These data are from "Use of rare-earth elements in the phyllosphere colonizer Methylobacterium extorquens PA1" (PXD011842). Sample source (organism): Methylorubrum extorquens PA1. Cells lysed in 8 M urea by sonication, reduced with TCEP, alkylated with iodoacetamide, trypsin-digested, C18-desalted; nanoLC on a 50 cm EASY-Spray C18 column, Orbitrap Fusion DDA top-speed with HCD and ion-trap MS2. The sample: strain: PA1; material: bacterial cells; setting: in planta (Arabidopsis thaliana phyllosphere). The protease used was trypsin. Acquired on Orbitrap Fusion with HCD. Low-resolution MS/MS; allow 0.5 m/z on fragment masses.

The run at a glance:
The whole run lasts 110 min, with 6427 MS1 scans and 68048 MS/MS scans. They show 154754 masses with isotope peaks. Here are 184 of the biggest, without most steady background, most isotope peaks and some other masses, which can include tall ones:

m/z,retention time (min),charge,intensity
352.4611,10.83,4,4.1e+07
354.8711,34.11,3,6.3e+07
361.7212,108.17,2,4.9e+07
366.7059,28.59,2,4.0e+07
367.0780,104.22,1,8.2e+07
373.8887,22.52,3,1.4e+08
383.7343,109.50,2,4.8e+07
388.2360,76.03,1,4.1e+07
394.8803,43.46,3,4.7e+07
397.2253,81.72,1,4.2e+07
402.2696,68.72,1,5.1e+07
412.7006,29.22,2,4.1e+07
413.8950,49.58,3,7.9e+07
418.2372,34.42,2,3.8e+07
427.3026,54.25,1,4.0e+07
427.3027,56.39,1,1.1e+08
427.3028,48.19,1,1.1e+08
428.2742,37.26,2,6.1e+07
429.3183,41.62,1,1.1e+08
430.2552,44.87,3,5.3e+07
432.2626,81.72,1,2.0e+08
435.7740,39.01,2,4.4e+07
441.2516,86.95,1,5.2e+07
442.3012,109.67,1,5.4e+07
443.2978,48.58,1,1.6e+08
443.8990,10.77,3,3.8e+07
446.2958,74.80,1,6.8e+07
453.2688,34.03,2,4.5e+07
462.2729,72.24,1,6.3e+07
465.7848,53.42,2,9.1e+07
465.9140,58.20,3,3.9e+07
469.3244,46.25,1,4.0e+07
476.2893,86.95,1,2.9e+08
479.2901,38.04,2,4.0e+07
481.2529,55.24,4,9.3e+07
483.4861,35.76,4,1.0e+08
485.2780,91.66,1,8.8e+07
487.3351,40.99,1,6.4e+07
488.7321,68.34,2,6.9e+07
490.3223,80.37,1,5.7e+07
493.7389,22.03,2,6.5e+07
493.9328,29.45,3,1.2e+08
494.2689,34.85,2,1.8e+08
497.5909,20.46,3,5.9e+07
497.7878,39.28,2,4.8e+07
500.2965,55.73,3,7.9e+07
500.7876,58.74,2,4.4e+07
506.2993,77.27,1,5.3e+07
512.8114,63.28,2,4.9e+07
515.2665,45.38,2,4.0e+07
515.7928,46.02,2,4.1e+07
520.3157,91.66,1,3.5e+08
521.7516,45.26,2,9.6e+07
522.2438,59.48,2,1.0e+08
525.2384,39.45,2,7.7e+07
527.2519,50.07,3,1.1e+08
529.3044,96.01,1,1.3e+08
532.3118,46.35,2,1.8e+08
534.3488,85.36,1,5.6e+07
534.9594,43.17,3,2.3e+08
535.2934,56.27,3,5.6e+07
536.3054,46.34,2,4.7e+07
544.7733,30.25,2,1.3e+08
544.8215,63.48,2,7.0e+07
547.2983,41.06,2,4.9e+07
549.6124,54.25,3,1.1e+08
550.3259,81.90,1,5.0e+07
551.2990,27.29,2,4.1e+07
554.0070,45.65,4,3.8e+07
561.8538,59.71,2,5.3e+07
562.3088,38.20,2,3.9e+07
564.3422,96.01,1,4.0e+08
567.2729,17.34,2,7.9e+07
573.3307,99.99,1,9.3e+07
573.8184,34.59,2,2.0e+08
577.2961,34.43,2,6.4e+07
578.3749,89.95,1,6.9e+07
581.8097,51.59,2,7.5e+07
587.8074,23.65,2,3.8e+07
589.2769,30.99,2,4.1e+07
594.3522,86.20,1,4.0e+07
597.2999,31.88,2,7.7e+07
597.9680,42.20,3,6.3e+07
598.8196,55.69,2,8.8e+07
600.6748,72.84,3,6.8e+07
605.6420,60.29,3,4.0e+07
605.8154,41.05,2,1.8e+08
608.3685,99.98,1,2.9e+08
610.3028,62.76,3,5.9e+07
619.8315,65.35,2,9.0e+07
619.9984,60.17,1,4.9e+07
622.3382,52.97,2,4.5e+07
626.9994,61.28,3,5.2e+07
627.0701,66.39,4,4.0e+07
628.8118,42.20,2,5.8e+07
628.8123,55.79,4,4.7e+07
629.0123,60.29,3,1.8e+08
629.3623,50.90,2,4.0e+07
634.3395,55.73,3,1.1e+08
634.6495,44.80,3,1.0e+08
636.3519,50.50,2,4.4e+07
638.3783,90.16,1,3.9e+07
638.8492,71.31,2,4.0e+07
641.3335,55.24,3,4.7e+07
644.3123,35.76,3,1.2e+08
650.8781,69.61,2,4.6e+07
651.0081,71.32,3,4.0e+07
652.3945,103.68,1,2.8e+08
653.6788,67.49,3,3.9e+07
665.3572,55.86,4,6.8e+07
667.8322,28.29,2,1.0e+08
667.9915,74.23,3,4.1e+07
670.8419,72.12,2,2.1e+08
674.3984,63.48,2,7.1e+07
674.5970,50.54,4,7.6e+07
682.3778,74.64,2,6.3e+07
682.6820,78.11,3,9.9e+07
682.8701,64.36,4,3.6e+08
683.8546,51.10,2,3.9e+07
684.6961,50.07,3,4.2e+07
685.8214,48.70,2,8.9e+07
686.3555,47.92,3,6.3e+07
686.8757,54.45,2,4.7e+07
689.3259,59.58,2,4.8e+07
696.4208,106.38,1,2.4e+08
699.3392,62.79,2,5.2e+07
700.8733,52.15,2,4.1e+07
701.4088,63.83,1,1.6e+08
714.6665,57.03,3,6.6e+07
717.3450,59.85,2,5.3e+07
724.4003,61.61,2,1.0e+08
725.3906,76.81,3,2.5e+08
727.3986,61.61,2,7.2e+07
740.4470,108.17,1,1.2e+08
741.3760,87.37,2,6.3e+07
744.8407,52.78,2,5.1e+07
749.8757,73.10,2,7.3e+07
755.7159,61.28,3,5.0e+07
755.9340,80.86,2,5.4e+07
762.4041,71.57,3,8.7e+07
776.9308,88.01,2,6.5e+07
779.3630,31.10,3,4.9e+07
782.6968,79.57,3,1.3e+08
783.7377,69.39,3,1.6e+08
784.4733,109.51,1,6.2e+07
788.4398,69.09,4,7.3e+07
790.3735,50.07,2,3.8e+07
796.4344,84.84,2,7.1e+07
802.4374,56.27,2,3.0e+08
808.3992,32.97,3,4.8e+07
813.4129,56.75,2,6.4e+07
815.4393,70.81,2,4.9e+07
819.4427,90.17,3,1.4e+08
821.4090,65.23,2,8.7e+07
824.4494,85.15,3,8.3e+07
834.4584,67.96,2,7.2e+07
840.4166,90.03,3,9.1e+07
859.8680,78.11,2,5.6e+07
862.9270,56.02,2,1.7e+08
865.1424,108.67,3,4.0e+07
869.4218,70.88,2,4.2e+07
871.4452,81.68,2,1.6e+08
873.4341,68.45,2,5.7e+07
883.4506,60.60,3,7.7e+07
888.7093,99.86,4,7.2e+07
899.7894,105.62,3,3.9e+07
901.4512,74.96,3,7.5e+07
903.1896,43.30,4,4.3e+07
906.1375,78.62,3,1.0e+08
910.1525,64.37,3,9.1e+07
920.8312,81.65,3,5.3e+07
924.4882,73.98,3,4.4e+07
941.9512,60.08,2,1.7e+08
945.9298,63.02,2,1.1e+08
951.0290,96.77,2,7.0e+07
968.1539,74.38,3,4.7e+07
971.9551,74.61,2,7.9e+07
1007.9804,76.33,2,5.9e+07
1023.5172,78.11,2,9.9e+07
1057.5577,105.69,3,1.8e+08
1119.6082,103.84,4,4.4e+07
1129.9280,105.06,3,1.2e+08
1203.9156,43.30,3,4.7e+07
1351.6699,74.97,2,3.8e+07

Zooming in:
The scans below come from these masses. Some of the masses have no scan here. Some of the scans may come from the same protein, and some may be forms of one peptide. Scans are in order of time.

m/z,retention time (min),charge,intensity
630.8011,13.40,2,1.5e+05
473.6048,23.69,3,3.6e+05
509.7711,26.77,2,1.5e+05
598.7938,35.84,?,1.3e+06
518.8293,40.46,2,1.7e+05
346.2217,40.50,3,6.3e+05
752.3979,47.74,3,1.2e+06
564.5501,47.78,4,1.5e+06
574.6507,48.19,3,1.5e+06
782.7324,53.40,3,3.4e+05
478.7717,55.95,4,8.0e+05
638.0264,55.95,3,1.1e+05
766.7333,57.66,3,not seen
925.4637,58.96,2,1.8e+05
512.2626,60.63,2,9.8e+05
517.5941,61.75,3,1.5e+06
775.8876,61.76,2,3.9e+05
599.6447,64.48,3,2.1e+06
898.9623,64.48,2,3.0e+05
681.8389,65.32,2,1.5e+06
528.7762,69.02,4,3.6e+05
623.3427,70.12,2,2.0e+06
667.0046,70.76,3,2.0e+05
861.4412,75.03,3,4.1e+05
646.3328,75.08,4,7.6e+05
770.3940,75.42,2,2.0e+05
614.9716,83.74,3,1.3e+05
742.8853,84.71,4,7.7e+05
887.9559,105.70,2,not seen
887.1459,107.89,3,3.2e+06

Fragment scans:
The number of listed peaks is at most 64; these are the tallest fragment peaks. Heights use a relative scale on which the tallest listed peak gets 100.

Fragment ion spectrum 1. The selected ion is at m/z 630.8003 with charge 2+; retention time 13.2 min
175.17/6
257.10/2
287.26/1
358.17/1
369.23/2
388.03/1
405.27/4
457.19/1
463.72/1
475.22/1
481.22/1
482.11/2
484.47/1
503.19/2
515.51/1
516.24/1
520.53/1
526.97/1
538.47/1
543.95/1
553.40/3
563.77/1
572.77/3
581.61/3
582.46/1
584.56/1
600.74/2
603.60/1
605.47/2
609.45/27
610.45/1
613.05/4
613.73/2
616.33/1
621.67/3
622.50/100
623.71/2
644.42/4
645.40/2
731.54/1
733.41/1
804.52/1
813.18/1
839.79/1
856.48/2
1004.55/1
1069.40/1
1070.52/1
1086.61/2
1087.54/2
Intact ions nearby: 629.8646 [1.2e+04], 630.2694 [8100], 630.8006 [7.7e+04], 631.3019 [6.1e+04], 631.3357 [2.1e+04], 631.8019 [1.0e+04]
Proposed peptides:
#1 (carb)-GREAAQAETER [strong, 85%]
#2 anything else [very weak, 15%]
Protein: Aldo/keto reductase (Mchl_4168, B7L140, Methylorubrum extorquens)
Peak assignments: 175.17 y1+; 405.27 y3+; 1086.61 b10+; 369.23 b3-NH3+; 1087.54 b10+ isotope

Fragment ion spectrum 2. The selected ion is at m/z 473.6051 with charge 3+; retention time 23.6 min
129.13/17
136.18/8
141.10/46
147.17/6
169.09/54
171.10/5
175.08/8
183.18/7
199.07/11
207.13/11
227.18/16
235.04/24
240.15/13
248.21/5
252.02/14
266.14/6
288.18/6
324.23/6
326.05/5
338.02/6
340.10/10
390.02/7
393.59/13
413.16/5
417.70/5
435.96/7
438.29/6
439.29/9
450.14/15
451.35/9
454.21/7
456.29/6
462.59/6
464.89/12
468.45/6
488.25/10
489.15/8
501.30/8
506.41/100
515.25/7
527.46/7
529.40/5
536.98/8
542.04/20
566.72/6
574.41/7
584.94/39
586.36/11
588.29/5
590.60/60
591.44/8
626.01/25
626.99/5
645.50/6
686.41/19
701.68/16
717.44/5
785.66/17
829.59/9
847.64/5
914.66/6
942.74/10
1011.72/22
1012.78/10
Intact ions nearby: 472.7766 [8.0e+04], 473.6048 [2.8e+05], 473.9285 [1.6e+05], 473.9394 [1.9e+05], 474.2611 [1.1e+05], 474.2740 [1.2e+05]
Proposed peptides:
#1 APAPAPEVGKGPVTK [very strong, 99%]
Protein: SH3b domain-containing protein (KEC54_02025, A0A1P8QL16, Methylorubrum extorquens)
Peak assignments: 147.17 y1+; 248.21 y2+; 501.30 y5+; 686.41 y7+; 393.59 y8++; 914.66 y9+; 1011.72 y10+; 506.41 y10++; 542.04 y11++; 590.60 y12++; 626.01 y13++; 450.14 y14+++; 169.09 b2+; 240.15 b3+; 488.25 b11++; 536.98 b12++; 586.36 b13++; 129.13 y1-H2O+; 141.10 a2+; 1012.78 y10+ isotope

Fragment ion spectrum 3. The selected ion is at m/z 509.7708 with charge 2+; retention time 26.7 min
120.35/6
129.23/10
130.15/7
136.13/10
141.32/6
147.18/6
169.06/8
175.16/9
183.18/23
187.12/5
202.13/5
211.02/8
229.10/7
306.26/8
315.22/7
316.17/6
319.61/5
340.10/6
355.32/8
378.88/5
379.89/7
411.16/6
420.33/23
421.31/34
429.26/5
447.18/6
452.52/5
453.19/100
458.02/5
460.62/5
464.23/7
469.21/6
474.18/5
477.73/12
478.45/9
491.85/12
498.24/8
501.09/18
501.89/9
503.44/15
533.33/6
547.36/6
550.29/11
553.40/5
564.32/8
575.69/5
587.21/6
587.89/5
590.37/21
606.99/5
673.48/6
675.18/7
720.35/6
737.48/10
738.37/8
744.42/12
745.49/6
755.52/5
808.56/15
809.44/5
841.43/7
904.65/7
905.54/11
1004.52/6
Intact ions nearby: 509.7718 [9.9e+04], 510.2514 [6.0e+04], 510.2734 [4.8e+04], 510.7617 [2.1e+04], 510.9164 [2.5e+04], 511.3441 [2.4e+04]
Proposed peptides:
#1 LPAM(ox)GIGTSR [very strong, 99%]
Protein: Aldo/keto reductase (Mchl_4168, B7L140, Methylorubrum extorquens)
Peak assignments: 175.16 y1+; 420.33 y4+; 533.33 y5+; 590.37 y6+; 737.48 y7+; 808.56 y8+; 905.54 y9+; 453.19 y9++; 429.26 b4+; 720.35 y7-NH3+; 183.18 a2+; 501.09 p-H2O++; 809.44 y8+ isotope

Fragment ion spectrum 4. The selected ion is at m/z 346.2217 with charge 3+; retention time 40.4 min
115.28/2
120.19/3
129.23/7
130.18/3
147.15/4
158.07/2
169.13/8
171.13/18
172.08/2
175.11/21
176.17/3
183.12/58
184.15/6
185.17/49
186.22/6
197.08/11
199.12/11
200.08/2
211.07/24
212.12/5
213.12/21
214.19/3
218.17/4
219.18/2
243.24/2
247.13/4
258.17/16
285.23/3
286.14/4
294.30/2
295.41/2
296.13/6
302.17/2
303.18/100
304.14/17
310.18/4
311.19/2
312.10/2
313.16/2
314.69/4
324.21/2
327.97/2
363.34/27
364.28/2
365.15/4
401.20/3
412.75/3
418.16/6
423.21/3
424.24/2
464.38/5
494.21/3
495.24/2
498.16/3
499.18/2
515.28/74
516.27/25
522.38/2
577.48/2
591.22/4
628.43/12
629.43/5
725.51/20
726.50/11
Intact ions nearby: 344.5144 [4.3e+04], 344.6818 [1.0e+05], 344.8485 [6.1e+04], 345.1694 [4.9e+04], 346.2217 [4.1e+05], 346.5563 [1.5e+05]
Proposed peptides:
#1 LVVPLPDKR [very strong, 99%]
Protein: SH3b domain-containing protein (KEC54_02025, A0A1P8QL16, Methylorubrum extorquens)
Peak assignments: 175.11 y1+; 303.18 y2+; 418.16 y3+; 515.28 y4+; 258.17 y4++; 628.43 y5+; 314.69 y5++; 725.51 y6+; 363.34 y6++; 412.75 y7++; 213.12 b2+; 522.38 b5+; 310.18 b6++; 158.07 y1-NH3+; 285.23 y2-H2O+; 286.14 y2-NH3+; 401.20 y3-NH3+; 185.17 a2+; 516.27 y4+ isotope; 629.43 y5+ isotope; 726.50 y6+ isotope

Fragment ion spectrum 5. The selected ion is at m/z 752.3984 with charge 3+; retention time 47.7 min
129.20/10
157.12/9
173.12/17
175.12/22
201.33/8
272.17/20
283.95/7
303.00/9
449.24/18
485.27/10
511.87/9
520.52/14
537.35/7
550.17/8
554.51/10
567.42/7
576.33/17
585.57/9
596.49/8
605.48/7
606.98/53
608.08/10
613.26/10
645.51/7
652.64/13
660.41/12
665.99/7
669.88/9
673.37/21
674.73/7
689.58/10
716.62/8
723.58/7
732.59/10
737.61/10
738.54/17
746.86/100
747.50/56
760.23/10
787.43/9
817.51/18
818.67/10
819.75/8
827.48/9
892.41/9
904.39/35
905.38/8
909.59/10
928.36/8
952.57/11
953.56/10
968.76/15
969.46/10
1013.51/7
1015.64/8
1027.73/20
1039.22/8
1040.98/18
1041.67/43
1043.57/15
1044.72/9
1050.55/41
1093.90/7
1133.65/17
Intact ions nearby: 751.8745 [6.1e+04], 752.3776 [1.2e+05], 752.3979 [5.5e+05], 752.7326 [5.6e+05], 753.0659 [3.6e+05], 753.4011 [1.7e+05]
Proposed peptides:
#1 RYEVAPTPEATAPLREAVER [strong, 90%]
Protein: Aldo/keto reductase (Mchl_4168, B7L140, Methylorubrum extorquens)
Peak assignments: 175.12 y1+; 969.46 y8+; 606.98 y11++; 904.39 y17++; 968.76 y18++; 449.24 b3+; 817.51 b7+; 1043.57 b9+; 157.12 y1-H2O+; 952.57 y8-NH3+; 129.20 a1+; 818.67 b7+ isotope; 1044.72 b9+ isotope

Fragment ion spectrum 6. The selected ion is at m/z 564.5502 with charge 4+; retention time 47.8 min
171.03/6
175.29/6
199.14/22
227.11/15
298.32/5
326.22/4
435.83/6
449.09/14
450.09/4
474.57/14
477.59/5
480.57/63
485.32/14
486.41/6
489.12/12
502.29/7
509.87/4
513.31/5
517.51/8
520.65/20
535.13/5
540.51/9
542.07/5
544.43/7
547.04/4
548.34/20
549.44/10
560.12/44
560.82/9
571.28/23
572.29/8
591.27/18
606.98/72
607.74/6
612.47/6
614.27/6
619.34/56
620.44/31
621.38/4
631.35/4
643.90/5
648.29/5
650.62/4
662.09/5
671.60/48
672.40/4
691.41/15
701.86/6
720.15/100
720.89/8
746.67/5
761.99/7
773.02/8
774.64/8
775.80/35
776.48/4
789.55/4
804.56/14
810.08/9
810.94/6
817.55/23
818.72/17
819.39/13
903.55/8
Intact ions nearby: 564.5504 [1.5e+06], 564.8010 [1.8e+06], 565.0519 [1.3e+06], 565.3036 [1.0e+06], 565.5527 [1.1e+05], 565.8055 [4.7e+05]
The same neutral mass as scan 5, in a different charge state and at about the same time. Shared peaks include that scan's b7+, y1+ and y11++.
Proposed peptides:
#1 RYEVAPTPEATAPLREAVER [very strong, 99%]
Protein: Aldo/keto reductase (Mchl_4168, B7L140, Methylorubrum extorquens)
Peak assignments: 175.29 y1+; 485.32 y8++; 571.28 y10++; 606.98 y11++; 671.60 y12++; 720.15 y13++; 480.57 y13+++; 819.39 y15++; 548.34 b4+; 619.34 b5+; 817.55 b7+; 643.90 b12++; 810.08 y15-H2O++; 560.12 p-H2O++++

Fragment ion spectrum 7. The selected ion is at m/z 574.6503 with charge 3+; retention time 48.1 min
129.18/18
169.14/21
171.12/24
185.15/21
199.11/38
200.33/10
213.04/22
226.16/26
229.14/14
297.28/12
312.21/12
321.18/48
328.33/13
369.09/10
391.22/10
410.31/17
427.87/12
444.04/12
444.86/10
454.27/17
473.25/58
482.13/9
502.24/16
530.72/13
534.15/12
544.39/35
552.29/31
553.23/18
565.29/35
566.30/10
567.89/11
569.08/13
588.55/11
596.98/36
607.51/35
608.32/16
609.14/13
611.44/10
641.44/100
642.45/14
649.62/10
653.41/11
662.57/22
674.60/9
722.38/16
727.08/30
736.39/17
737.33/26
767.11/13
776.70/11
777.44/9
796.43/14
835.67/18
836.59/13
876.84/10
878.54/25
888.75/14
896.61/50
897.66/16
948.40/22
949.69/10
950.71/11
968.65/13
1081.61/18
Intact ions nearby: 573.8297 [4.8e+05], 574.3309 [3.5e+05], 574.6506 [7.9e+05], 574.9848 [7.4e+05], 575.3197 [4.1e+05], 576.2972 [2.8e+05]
Proposed peptides: unknown

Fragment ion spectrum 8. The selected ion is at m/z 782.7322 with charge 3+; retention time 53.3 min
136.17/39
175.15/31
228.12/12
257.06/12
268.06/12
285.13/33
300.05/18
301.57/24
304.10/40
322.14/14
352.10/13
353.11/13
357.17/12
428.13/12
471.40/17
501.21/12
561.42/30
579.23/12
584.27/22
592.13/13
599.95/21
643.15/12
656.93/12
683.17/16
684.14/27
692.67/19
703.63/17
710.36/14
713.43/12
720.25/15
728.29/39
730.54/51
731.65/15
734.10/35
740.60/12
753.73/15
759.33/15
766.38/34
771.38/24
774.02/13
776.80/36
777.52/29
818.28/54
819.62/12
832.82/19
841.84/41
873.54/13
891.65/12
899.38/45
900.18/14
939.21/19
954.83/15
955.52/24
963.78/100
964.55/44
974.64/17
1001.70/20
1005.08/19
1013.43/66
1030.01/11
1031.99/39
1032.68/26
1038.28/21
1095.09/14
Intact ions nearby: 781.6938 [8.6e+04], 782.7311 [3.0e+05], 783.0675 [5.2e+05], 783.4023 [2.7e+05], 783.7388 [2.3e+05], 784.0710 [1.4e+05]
Proposed peptides:
#1 ASYVEDNLAAATGRLPDAAERR [strong, 90%]
Protein: Aldo/keto reductase (Mchl_4168, B7L140, Methylorubrum extorquens)
Peak assignments: 175.15 y1+; 656.93 y12++; 692.67 y13++; 728.29 y14++; 841.84 y16++; 561.42 y16+++; 599.95 y17+++; 963.78 y18++; 1013.43 y19++; 759.33 y21+++; 322.14 b3+; 710.36 b14++; 584.27 y5-H2O+; 304.10 b3-H2O+; 899.38 y17++ or b18-H2O++; 776.80 p-H2O+++; 136.17 Y immonium

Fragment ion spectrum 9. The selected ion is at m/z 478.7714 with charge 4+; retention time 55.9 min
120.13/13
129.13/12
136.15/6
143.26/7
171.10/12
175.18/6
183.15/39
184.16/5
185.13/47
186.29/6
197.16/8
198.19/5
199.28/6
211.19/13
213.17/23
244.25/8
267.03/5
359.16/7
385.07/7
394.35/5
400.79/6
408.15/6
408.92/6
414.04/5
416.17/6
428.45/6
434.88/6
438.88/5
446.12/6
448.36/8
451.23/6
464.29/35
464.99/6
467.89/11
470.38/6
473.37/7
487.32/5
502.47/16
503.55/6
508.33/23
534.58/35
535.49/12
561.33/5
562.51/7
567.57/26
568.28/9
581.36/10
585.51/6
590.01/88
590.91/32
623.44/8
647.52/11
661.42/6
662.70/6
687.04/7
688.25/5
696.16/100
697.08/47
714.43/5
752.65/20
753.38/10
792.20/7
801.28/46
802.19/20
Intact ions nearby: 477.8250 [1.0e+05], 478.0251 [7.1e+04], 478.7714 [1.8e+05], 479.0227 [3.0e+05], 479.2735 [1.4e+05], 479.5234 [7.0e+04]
Against scan 4, this peptide measures about 875.41 Da heavier. Recurring here: scan 4's b2+ and y1+. Shifted by that mass, divided by the ion's charge: that scan's y4++ to 696.16 (y12++ here), y5++ to 752.65 (y13++ here), y6++ to 801.28 (y14++ here).
Proposed peptides:
#1 LVVPLPDKRGDVDGYIR [very strong, 99%]
Protein: SH3b domain-containing protein (KEC54_02025, A0A1P8QL16, Methylorubrum extorquens)
Peak assignments: 175.18 y1+; 451.23 y3+; 508.33 y4+; 623.44 y5+; 590.01 y10++; 647.52 y11++; 696.16 y12++; 464.29 y12+++; 752.65 y13++; 801.28 y14++; 534.58 y14+++; 567.57 y15+++; 213.17 b2+; 185.13 a2+; 136.15 Y immonium

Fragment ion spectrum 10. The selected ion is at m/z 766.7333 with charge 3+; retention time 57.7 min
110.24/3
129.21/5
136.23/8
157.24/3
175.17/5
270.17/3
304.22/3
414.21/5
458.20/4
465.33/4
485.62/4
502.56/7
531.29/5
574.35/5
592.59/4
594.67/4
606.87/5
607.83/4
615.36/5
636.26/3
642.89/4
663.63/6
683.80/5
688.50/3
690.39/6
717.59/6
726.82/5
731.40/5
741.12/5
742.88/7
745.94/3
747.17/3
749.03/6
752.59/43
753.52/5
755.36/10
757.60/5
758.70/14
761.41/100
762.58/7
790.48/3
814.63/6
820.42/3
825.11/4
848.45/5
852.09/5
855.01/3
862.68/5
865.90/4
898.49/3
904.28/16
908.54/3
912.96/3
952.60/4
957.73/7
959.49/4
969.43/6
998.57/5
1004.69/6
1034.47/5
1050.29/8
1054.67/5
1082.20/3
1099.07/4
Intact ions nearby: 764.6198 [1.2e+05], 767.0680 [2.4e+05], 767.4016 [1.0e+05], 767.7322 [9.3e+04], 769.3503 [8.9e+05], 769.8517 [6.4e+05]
Proposed peptides:
#1 (carb)-RYEVAPTPEATAPLREAVER [very weak, 30%]
#2 anything else [moderate, 70%]
Protein: Aldo/keto reductase (Mchl_4168, B7L140, Methylorubrum extorquens), if the peptide is right
Peak assignments: 175.17 y1+; 304.22 y2+; 606.87 y11++; 1050.29 y19++; 848.45 b15++; 912.96 b16++; 574.35 b4-NH3+; 904.28 y17++ or b16-H2O++; 136.23 Y immonium

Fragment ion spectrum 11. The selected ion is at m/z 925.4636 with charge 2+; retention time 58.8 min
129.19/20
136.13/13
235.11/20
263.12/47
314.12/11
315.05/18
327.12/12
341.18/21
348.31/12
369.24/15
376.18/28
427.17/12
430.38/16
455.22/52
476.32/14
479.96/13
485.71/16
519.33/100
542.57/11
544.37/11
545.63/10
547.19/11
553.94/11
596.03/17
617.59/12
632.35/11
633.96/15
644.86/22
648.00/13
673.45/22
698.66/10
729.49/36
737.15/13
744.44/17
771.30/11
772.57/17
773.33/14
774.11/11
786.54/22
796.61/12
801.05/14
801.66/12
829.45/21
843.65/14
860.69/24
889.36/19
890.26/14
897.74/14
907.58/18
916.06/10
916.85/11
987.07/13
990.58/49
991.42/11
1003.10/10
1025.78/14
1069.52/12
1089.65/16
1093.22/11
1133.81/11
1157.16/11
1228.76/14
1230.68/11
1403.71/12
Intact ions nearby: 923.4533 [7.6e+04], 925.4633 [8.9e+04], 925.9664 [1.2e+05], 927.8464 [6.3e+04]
Proposed peptides:
#1 YVLANEAVTC(cam)PIPGM(ox)AK [very strong, 99%]
Protein: Aldo/keto reductase (Mchl_4168, B7L140, Methylorubrum extorquens)
Peak assignments: 519.33 y5+; 632.35 y6+; 729.49 y7+; 889.36 y8+; 990.58 y9+; 1089.65 y10+; 545.63 y10++; 1403.71 y13+; 263.12 b2+; 376.18 b3+; 860.69 b8+; 129.19 y1-H2O+; 544.37 b5-NH3+; 673.45 b6-NH3+; 744.44 b7-NH3+; 235.11 a2+; 348.31 a3+; 916.85 p-H2O++; 890.26 y8+ isotope; 991.42 y9+ isotope

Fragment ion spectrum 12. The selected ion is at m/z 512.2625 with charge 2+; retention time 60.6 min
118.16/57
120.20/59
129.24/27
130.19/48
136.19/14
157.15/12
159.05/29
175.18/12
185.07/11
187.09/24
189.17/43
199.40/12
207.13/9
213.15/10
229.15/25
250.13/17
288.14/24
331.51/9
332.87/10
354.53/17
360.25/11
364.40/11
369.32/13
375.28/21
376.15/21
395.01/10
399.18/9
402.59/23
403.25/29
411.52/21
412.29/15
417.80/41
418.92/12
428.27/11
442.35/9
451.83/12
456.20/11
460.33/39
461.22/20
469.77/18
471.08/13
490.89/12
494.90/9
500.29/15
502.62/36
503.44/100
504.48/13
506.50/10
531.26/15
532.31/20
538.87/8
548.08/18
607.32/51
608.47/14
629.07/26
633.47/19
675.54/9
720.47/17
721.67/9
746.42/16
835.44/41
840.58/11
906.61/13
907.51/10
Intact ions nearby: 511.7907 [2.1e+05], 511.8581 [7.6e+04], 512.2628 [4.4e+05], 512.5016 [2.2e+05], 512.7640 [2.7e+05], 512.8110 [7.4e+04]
Proposed peptides:
#1 KMEAFIDAV [strong, 95%]
Protein: Aldo/keto reductase (Mchl_4168, B7L140, Methylorubrum extorquens)
Peak assignments: 118.16 y1+; 189.17 y2+; 460.33 b4+; 607.32 b5+; 720.47 b6+; 835.44 b7+; 906.61 b8+; 746.42 y7-H2O+; 442.35 b4-H2O+; 503.44 p-H2O++; 120.20 F immonium; 608.47 b5+ isotope; 721.67 b6+ isotope

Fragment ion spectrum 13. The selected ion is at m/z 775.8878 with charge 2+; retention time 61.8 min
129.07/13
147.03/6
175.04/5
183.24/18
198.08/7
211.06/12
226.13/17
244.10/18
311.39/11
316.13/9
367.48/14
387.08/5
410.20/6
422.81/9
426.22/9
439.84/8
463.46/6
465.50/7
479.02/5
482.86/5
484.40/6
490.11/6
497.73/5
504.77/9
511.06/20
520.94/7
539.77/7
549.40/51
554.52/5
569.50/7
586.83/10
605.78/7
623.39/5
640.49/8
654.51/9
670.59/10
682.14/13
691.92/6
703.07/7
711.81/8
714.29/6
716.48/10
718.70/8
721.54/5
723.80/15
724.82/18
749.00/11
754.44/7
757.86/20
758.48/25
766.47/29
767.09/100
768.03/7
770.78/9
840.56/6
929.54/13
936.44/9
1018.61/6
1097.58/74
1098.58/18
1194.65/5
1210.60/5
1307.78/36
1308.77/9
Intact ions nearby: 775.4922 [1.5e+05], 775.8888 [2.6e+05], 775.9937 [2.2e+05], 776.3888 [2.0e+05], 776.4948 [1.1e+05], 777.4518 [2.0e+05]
Proposed peptides:
#1 DKPLPAFAAEFGC(cam)K [very strong, 99%]
Protein: Aldo/keto reductase (Mchl_4168, B7L140, Methylorubrum extorquens)
Peak assignments: 147.03 y1+; 511.06 y4+; 640.49 y5+; 929.54 y8+; 465.50 y8++; 1097.58 y10+; 549.40 y10++; 1210.60 y11+; 605.78 y11++; 1307.78 y12+; 654.51 y12++; 718.70 y13++; 244.10 b2+; 840.56 b8+; 129.07 y1-H2O+; 623.39 y5-NH3+; 226.13 b2-H2O+; 426.22 a4+; 767.09 p-H2O++; 1098.58 y10+ isotope; 1308.77 y12+ isotope

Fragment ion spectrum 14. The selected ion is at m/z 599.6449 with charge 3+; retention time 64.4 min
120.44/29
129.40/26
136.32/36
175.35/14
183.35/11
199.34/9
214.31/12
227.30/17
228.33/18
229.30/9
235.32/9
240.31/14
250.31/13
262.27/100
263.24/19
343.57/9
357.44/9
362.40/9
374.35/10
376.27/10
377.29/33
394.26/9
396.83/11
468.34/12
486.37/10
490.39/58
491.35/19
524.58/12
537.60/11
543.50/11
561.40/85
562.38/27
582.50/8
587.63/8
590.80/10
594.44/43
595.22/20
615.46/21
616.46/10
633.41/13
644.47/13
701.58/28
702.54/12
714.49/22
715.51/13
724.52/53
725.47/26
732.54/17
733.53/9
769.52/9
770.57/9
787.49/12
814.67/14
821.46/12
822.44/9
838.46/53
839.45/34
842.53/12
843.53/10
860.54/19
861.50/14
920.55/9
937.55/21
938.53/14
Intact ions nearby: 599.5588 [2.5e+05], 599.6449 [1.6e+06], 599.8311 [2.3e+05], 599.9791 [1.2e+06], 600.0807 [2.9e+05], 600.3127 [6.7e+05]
Proposed peptides:
#1 EKLDFVQVNYALDSR [very strong, 99%]
Protein: Aldo/keto reductase (Mchl_4168, B7L140, Methylorubrum extorquens)
Peak assignments: 175.35 y1+; 262.27 y2+; 377.29 y3+; 490.39 y4+; 561.40 y5+; 724.52 y6+; 838.46 y7+; 937.55 y8+; 486.37 b4+; 633.41 b5+; 732.54 b6+; 860.54 b7+; 537.60 b9++; 468.34 b4-H2O+; 615.46 b5-H2O+; 842.53 b7-H2O+; 136.32 Y immonium; 491.35 y4+ isotope; 562.38 y5+ isotope; 616.46 b5-H2O+ isotope; 725.47 y6+ isotope; 733.53 b6+ isotope; 839.45 y7+ isotope; 938.53 y8+ isotope

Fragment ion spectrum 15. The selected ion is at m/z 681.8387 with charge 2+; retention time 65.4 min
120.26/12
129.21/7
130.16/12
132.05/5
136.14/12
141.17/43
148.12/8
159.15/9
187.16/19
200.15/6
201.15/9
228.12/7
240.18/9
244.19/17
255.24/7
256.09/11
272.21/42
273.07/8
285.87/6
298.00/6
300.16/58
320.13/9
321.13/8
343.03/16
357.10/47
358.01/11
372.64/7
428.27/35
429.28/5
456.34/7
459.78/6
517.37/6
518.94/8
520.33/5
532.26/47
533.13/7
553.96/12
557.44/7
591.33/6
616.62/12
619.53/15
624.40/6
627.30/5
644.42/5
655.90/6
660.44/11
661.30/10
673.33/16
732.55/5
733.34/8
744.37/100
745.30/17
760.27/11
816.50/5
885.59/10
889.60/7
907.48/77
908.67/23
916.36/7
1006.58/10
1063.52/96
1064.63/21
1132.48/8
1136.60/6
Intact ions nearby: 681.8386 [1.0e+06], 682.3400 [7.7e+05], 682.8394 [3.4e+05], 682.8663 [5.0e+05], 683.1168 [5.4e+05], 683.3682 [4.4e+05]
Proposed peptides:
#1 LWGVYPDERVE [very strong, 99%]
Protein: SH3b domain-containing protein (KEC54_02025, A0A1P8QL16, Methylorubrum extorquens)
Peak assignments: 148.12 y1+; 532.26 y4+; 744.37 y6+; 372.64 y6++; 907.48 y7+; 1006.58 y8+; 1063.52 y9+; 300.16 b2+; 357.10 b3+; 456.34 b4+; 130.16 y1-H2O+; 272.21 a2+; 428.27 a4+; 591.33 a5+; 136.14 Y immonium; 159.15 W immonium; 358.01 b3+ isotope; 533.13 y4+ isotope; 745.30 y6+ isotope; 908.67 y7+ isotope; 1064.63 y9+ isotope

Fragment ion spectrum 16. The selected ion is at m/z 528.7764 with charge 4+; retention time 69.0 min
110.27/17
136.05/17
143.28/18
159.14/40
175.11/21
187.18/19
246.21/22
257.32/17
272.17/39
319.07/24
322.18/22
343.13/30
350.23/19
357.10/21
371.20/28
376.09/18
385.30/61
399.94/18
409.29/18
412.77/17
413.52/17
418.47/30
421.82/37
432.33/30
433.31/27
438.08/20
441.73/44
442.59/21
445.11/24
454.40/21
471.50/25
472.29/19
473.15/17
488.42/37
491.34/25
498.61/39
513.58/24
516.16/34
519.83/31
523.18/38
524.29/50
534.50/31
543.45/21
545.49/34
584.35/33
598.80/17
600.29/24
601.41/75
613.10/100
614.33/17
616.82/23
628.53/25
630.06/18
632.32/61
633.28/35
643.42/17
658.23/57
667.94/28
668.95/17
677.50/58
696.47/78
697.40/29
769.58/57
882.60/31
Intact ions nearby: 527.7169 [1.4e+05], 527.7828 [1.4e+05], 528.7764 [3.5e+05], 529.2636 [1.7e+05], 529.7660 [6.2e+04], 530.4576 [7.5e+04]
Proposed peptides:
#1 IRDSEGTEGWVLHSLLSGR [very strong, 99%]
Protein: SH3b domain-containing protein (KEC54_02025, A0A1P8QL16, Methylorubrum extorquens)
Peak assignments: 175.11 y1+; 319.07 y3+; 432.33 y4+; 545.49 y5+; 632.32 y6+; 769.58 y7+; 882.60 y8+; 491.34 y9++; 584.35 y10++; 613.10 y11++; 409.29 y11+++; 677.50 y12++; 385.30 b3+; 601.41 b5+; 658.23 b6+; 445.11 b8++; 454.40 b4-H2O+; 110.27 H immonium; 159.14 W immonium

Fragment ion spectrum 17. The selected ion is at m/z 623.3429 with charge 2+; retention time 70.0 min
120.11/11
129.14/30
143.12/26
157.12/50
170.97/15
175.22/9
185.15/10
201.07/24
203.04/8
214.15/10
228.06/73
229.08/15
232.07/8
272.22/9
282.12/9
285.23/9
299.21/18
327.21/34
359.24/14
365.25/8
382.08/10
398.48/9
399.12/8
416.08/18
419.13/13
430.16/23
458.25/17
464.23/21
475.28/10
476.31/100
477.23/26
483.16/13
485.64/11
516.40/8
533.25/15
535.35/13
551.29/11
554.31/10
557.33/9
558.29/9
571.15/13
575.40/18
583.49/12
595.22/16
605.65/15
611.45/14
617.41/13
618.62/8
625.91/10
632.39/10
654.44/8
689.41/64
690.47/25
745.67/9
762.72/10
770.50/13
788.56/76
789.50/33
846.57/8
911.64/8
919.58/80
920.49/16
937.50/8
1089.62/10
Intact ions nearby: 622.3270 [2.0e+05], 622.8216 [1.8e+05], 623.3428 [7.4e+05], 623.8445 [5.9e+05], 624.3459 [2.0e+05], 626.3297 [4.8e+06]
Proposed peptides:
#1 GVAVMVNVPFGR [very strong, 99%]
Protein: Aldo/keto reductase (Mchl_4168, B7L140, Methylorubrum extorquens)
Peak assignments: 175.22 y1+; 232.07 y2+; 476.31 y4+; 575.40 y5+; 689.41 y6+; 788.56 y7+; 919.58 y8+; 1089.62 y10+; 157.12 b2+; 228.06 b3+; 327.21 b4+; 458.25 b5+; 770.50 b8+; 214.15 y2-H2O+; 558.29 y5-NH3+; 654.44 b7-NH3+; 129.14 a2+; 299.21 a4+; 557.33 b6+ or y5-H2O+; 120.11 F immonium; 477.23 y4+ isotope; 690.47 y6+ isotope; 789.50 y7+ isotope; 920.49 y8+ isotope

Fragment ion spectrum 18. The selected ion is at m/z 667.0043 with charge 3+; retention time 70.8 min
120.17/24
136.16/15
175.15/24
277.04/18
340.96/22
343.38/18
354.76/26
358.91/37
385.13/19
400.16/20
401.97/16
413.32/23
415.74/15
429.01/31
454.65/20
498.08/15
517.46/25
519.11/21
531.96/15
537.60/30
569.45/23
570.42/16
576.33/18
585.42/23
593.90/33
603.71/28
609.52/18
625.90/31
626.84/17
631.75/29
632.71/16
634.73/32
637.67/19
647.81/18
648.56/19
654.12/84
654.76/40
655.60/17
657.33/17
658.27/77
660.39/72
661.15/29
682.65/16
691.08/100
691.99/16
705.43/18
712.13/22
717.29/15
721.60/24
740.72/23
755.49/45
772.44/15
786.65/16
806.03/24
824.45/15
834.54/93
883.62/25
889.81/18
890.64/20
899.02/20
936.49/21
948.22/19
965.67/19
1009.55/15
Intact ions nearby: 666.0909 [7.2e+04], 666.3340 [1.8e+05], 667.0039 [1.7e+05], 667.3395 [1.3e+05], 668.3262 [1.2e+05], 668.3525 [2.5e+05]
Proposed peptides:
#1 DSEGTEGWVLHSLLSGRR [strong, 90%]
Protein: SH3b domain-containing protein (KEC54_02025, A0A1P8QL16, Methylorubrum extorquens)
Peak assignments: 175.15 y1+; 569.45 y10++; 691.08 y12++; 755.49 y13++; 806.03 y14++; 834.54 y15++; 899.02 y16++; 658.27 b7-H2O+

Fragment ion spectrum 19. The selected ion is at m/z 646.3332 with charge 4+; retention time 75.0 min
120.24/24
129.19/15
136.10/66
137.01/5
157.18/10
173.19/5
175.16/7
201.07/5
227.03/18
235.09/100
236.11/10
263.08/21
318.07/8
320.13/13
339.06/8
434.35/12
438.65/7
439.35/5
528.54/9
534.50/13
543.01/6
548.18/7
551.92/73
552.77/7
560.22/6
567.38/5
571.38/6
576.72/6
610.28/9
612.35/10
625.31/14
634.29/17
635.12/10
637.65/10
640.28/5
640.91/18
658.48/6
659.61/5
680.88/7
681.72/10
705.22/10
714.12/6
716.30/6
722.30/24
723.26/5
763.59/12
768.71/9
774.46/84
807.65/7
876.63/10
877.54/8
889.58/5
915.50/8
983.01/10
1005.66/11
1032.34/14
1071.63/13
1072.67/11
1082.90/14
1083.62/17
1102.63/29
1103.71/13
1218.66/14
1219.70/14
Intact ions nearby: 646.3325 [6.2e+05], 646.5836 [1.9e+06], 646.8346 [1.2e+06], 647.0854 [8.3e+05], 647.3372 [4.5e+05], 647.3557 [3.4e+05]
Proposed peptides:
#1 YVGVTVWRDEQFPELETVMKR [very strong, 99%]
Protein: Aldo/keto reductase (Mchl_4168, B7L140, Methylorubrum extorquens)
Peak assignments: 175.16 y1+; 434.35 y3+; 634.29 y5+; 763.59 y6+; 876.63 y7+; 1005.66 y8+; 1102.63 y9+; 551.92 y9++; 625.31 y10++; 889.58 y14++; 1032.34 y16++; 1082.90 y17++; 722.30 y17+++; 774.46 y19+++; 263.08 b2+; 320.13 b3+; 157.18 y1-H2O+; 658.48 b11-H2O++; 235.09 a2+; 120.24 F immonium; 136.10 Y immonium; 1103.71 y9+ isotope

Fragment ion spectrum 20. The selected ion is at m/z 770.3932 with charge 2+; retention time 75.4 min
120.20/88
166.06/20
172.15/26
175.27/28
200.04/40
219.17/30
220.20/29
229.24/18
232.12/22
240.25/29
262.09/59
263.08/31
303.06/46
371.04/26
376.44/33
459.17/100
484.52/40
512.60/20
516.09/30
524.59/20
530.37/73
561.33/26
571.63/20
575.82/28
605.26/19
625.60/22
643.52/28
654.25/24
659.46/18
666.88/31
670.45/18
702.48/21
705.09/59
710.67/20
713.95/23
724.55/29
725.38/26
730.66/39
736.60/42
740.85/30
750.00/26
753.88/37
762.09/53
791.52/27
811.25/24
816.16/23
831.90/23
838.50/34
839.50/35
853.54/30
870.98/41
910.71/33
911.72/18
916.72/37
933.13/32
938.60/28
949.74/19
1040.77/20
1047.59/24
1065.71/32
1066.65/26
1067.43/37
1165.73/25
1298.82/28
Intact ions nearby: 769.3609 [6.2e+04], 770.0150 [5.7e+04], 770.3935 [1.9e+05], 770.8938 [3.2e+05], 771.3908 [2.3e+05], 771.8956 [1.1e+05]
Against scan 14, the neutral mass is about 257.14 Da lighter. Shared peaks include that scan's y1+, y2+, y5+, y6+ and y7+. Moved by the same mass: that scan's b4+ to 229.24 (b2+ here), b5+ to 376.44 (b3+ here).
Proposed peptides:
#1 LDFVQVNYALDSR [very strong, 99%]
Protein: Aldo/keto reductase (Mchl_4168, B7L140, Methylorubrum extorquens)
Peak assignments: 175.27 y1+; 262.09 y2+; 561.33 y5+; 724.55 y6+; 838.50 y7+; 1065.71 y9+; 713.95 y12++; 229.24 b2+; 376.44 b3+; 702.48 b6+; 1047.59 y9-H2O+; 120.20 F immonium; 1066.65 y9+ isotope

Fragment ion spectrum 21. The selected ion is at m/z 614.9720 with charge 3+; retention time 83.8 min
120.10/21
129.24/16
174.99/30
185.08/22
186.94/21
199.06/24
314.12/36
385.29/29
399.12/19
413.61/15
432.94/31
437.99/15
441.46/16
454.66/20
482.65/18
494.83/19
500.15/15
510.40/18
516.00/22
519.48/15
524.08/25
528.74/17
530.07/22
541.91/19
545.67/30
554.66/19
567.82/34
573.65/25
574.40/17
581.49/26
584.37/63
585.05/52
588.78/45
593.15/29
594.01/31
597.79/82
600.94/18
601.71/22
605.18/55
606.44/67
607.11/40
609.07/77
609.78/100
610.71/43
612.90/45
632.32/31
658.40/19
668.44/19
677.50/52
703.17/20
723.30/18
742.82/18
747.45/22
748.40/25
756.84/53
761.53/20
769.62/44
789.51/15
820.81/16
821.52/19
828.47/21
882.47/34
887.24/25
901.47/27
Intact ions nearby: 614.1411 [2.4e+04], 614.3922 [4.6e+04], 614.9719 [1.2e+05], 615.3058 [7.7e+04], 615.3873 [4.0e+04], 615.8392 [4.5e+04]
Relative to scan 18, the neutral mass is about 156.10 Da lighter. Shifted by that mass, divided by the ion's charge: scan 18's y12++ to 612.90 (y11++ here), y13++ to 677.50 (y12++ here), y15++ to 756.84 (y14++ here), y16++ to 820.81 (y15++ here).
Proposed peptides:
#1 DSEGTEGWVLHSLLSGR [very strong, 99%]
Protein: SH3b domain-containing protein (KEC54_02025, A0A1P8QL16, Methylorubrum extorquens)
Peak assignments: 632.32 y6+; 769.62 y7+; 385.29 y7++; 882.47 y8+; 584.37 y10++; 612.90 y11++; 677.50 y12++; 756.84 y14++; 820.81 y15++; 606.44 b11++; 185.08 b2-H2O+; 174.99 y1+ or a2+; 609.07 p-H2O+++

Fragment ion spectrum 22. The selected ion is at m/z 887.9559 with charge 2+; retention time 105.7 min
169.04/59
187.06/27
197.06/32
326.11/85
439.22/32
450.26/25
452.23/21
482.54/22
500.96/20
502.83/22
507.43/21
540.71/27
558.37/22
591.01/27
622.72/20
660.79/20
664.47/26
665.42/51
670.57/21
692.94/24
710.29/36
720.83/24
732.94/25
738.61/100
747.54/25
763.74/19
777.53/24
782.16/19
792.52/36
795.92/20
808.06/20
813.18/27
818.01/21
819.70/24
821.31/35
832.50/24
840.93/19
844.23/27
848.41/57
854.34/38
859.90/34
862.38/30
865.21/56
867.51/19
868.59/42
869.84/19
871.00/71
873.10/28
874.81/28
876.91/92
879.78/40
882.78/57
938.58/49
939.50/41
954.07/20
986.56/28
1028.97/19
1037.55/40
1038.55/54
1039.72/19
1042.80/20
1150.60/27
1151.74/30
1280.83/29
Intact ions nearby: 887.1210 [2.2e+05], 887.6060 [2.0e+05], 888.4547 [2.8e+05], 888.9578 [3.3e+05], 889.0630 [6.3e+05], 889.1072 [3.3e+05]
Proposed peptides:
#1 EGLPVEIVAEFETWR [very strong, 99%]
Protein: SH3b domain-containing protein (KEC54_02025, A0A1P8QL16, Methylorubrum extorquens)
Peak assignments: 867.51 y6+; 938.58 y7+; 1037.55 y8+; 1150.60 y9+; 187.06 b2+; 169.04 b2-H2O+; 819.70 b8-H2O+; 738.61 y5+ or b7+

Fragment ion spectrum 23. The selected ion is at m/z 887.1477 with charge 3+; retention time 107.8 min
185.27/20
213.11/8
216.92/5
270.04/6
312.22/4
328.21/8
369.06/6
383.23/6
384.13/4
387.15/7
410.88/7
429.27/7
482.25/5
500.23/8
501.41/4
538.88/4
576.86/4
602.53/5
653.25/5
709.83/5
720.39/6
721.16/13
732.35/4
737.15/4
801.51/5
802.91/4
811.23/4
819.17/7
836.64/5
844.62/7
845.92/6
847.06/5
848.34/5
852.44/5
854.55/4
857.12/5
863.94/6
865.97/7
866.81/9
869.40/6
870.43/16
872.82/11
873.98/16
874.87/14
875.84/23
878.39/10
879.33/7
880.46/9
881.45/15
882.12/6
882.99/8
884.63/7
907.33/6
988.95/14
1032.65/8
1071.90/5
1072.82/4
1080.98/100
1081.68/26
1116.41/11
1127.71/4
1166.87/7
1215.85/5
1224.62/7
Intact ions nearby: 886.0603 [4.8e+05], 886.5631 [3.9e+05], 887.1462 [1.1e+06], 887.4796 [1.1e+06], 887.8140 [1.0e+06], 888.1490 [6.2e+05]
Proposed peptides:
#1 VIDTAPSYGTAEDVLGLILEGLREK [strong, 90%]
Protein: Aldo/keto reductase (Mchl_4168, B7L140, Methylorubrum extorquens)
Peak assignments: 602.53 y5+; 844.62 y7+; 1127.71 y10+; 878.39 y16++; 988.95 y18++; 1080.98 y20++; 721.16 y20+++; 1116.41 y21++; 1166.87 y22++; 213.11 b2+; 328.21 b3+; 429.27 b4+; 500.23 b5+; 482.25 b5-H2O+; 185.27 a2+; 881.45 p-H2O+++

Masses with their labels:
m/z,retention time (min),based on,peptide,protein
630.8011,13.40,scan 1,(carb)-GREAAQAETER,Aldo/keto reductase (B7L140)
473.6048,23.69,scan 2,APAPAPEVGKGPVTK,SH3b domain-containing protein (A0A1P8QL16)
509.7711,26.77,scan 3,LPAM(ox)GIGTSR,Aldo/keto reductase (B7L140)
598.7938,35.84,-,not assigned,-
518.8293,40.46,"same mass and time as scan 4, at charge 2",LVVPLPDKR,SH3b domain-containing protein (A0A1P8QL16)
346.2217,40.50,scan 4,LVVPLPDKR,SH3b domain-containing protein (A0A1P8QL16)
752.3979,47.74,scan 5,RYEVAPTPEATAPLREAVER,Aldo/keto reductase (B7L140)
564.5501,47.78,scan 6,RYEVAPTPEATAPLREAVER,Aldo/keto reductase (B7L140)
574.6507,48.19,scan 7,not assigned,-
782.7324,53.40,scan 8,ASYVEDNLAAATGRLPDAAERR,Aldo/keto reductase (B7L140)
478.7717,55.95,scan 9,LVVPLPDKRGDVDGYIR,SH3b domain-containing protein (A0A1P8QL16)
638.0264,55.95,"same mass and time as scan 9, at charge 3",LVVPLPDKRGDVDGYIR,SH3b domain-containing protein (A0A1P8QL16)
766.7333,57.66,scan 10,(carb)-RYEVAPTPEATAPLREAVER (only a guess),"Aldo/keto reductase (B7L140), if the peptide is right"
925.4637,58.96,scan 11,YVLANEAVTC(cam)PIPGM(ox)AK,Aldo/keto reductase (B7L140)
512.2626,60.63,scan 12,KMEAFIDAV,Aldo/keto reductase (B7L140)
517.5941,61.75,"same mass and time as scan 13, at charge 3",DKPLPAFAAEFGC(cam)K,Aldo/keto reductase (B7L140)
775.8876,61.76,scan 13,DKPLPAFAAEFGC(cam)K,Aldo/keto reductase (B7L140)
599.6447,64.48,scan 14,EKLDFVQVNYALDSR,Aldo/keto reductase (B7L140)
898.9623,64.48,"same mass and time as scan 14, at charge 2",EKLDFVQVNYALDSR,Aldo/keto reductase (B7L140)
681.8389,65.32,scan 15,LWGVYPDERVE,SH3b domain-containing protein (A0A1P8QL16)
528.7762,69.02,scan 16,IRDSEGTEGWVLHSLLSGR,SH3b domain-containing protein (A0A1P8QL16)
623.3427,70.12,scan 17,GVAVMVNVPFGR,Aldo/keto reductase (B7L140)
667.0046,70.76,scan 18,DSEGTEGWVLHSLLSGRR,SH3b domain-containing protein (A0A1P8QL16)
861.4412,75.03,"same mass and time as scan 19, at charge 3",YVGVTVWRDEQFPELETVMKR,Aldo/keto reductase (B7L140)
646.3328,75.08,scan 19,YVGVTVWRDEQFPELETVMKR,Aldo/keto reductase (B7L140)
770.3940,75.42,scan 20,LDFVQVNYALDSR,Aldo/keto reductase (B7L140)
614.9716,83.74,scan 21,DSEGTEGWVLHSLLSGR,SH3b domain-containing protein (A0A1P8QL16)
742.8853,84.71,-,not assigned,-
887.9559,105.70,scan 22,EGLPVEIVAEFETWR,SH3b domain-containing protein (A0A1P8QL16)
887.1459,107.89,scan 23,VIDTAPSYGTAEDVLGLILEGLREK,Aldo/keto reductase (B7L140)

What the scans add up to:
- Scans 1, 3, 5, 6, 8, 11, 12, 13, 14, 17, 19, 20 and 23: 12 peptides of Aldo/keto reductase (Mchl_4168, B7L140, Methylorubrum extorquens). These scans cover residues 50-79, 87-111, 122-132, 171-206, 220-231, 240-253 and 262-309 of its 309 residues. Scan 10 may belong here too.
- Scans 2, 4, 9, 15, 16, 18, 21 and 22: 8 peptides of SH3b domain-containing protein (KEC54_02025, A0A1P8QL16, Methylorubrum extorquens). These scans cover residues 32-46, 79-93, 95-114, 167-183 and 187-197 of its 197 residues.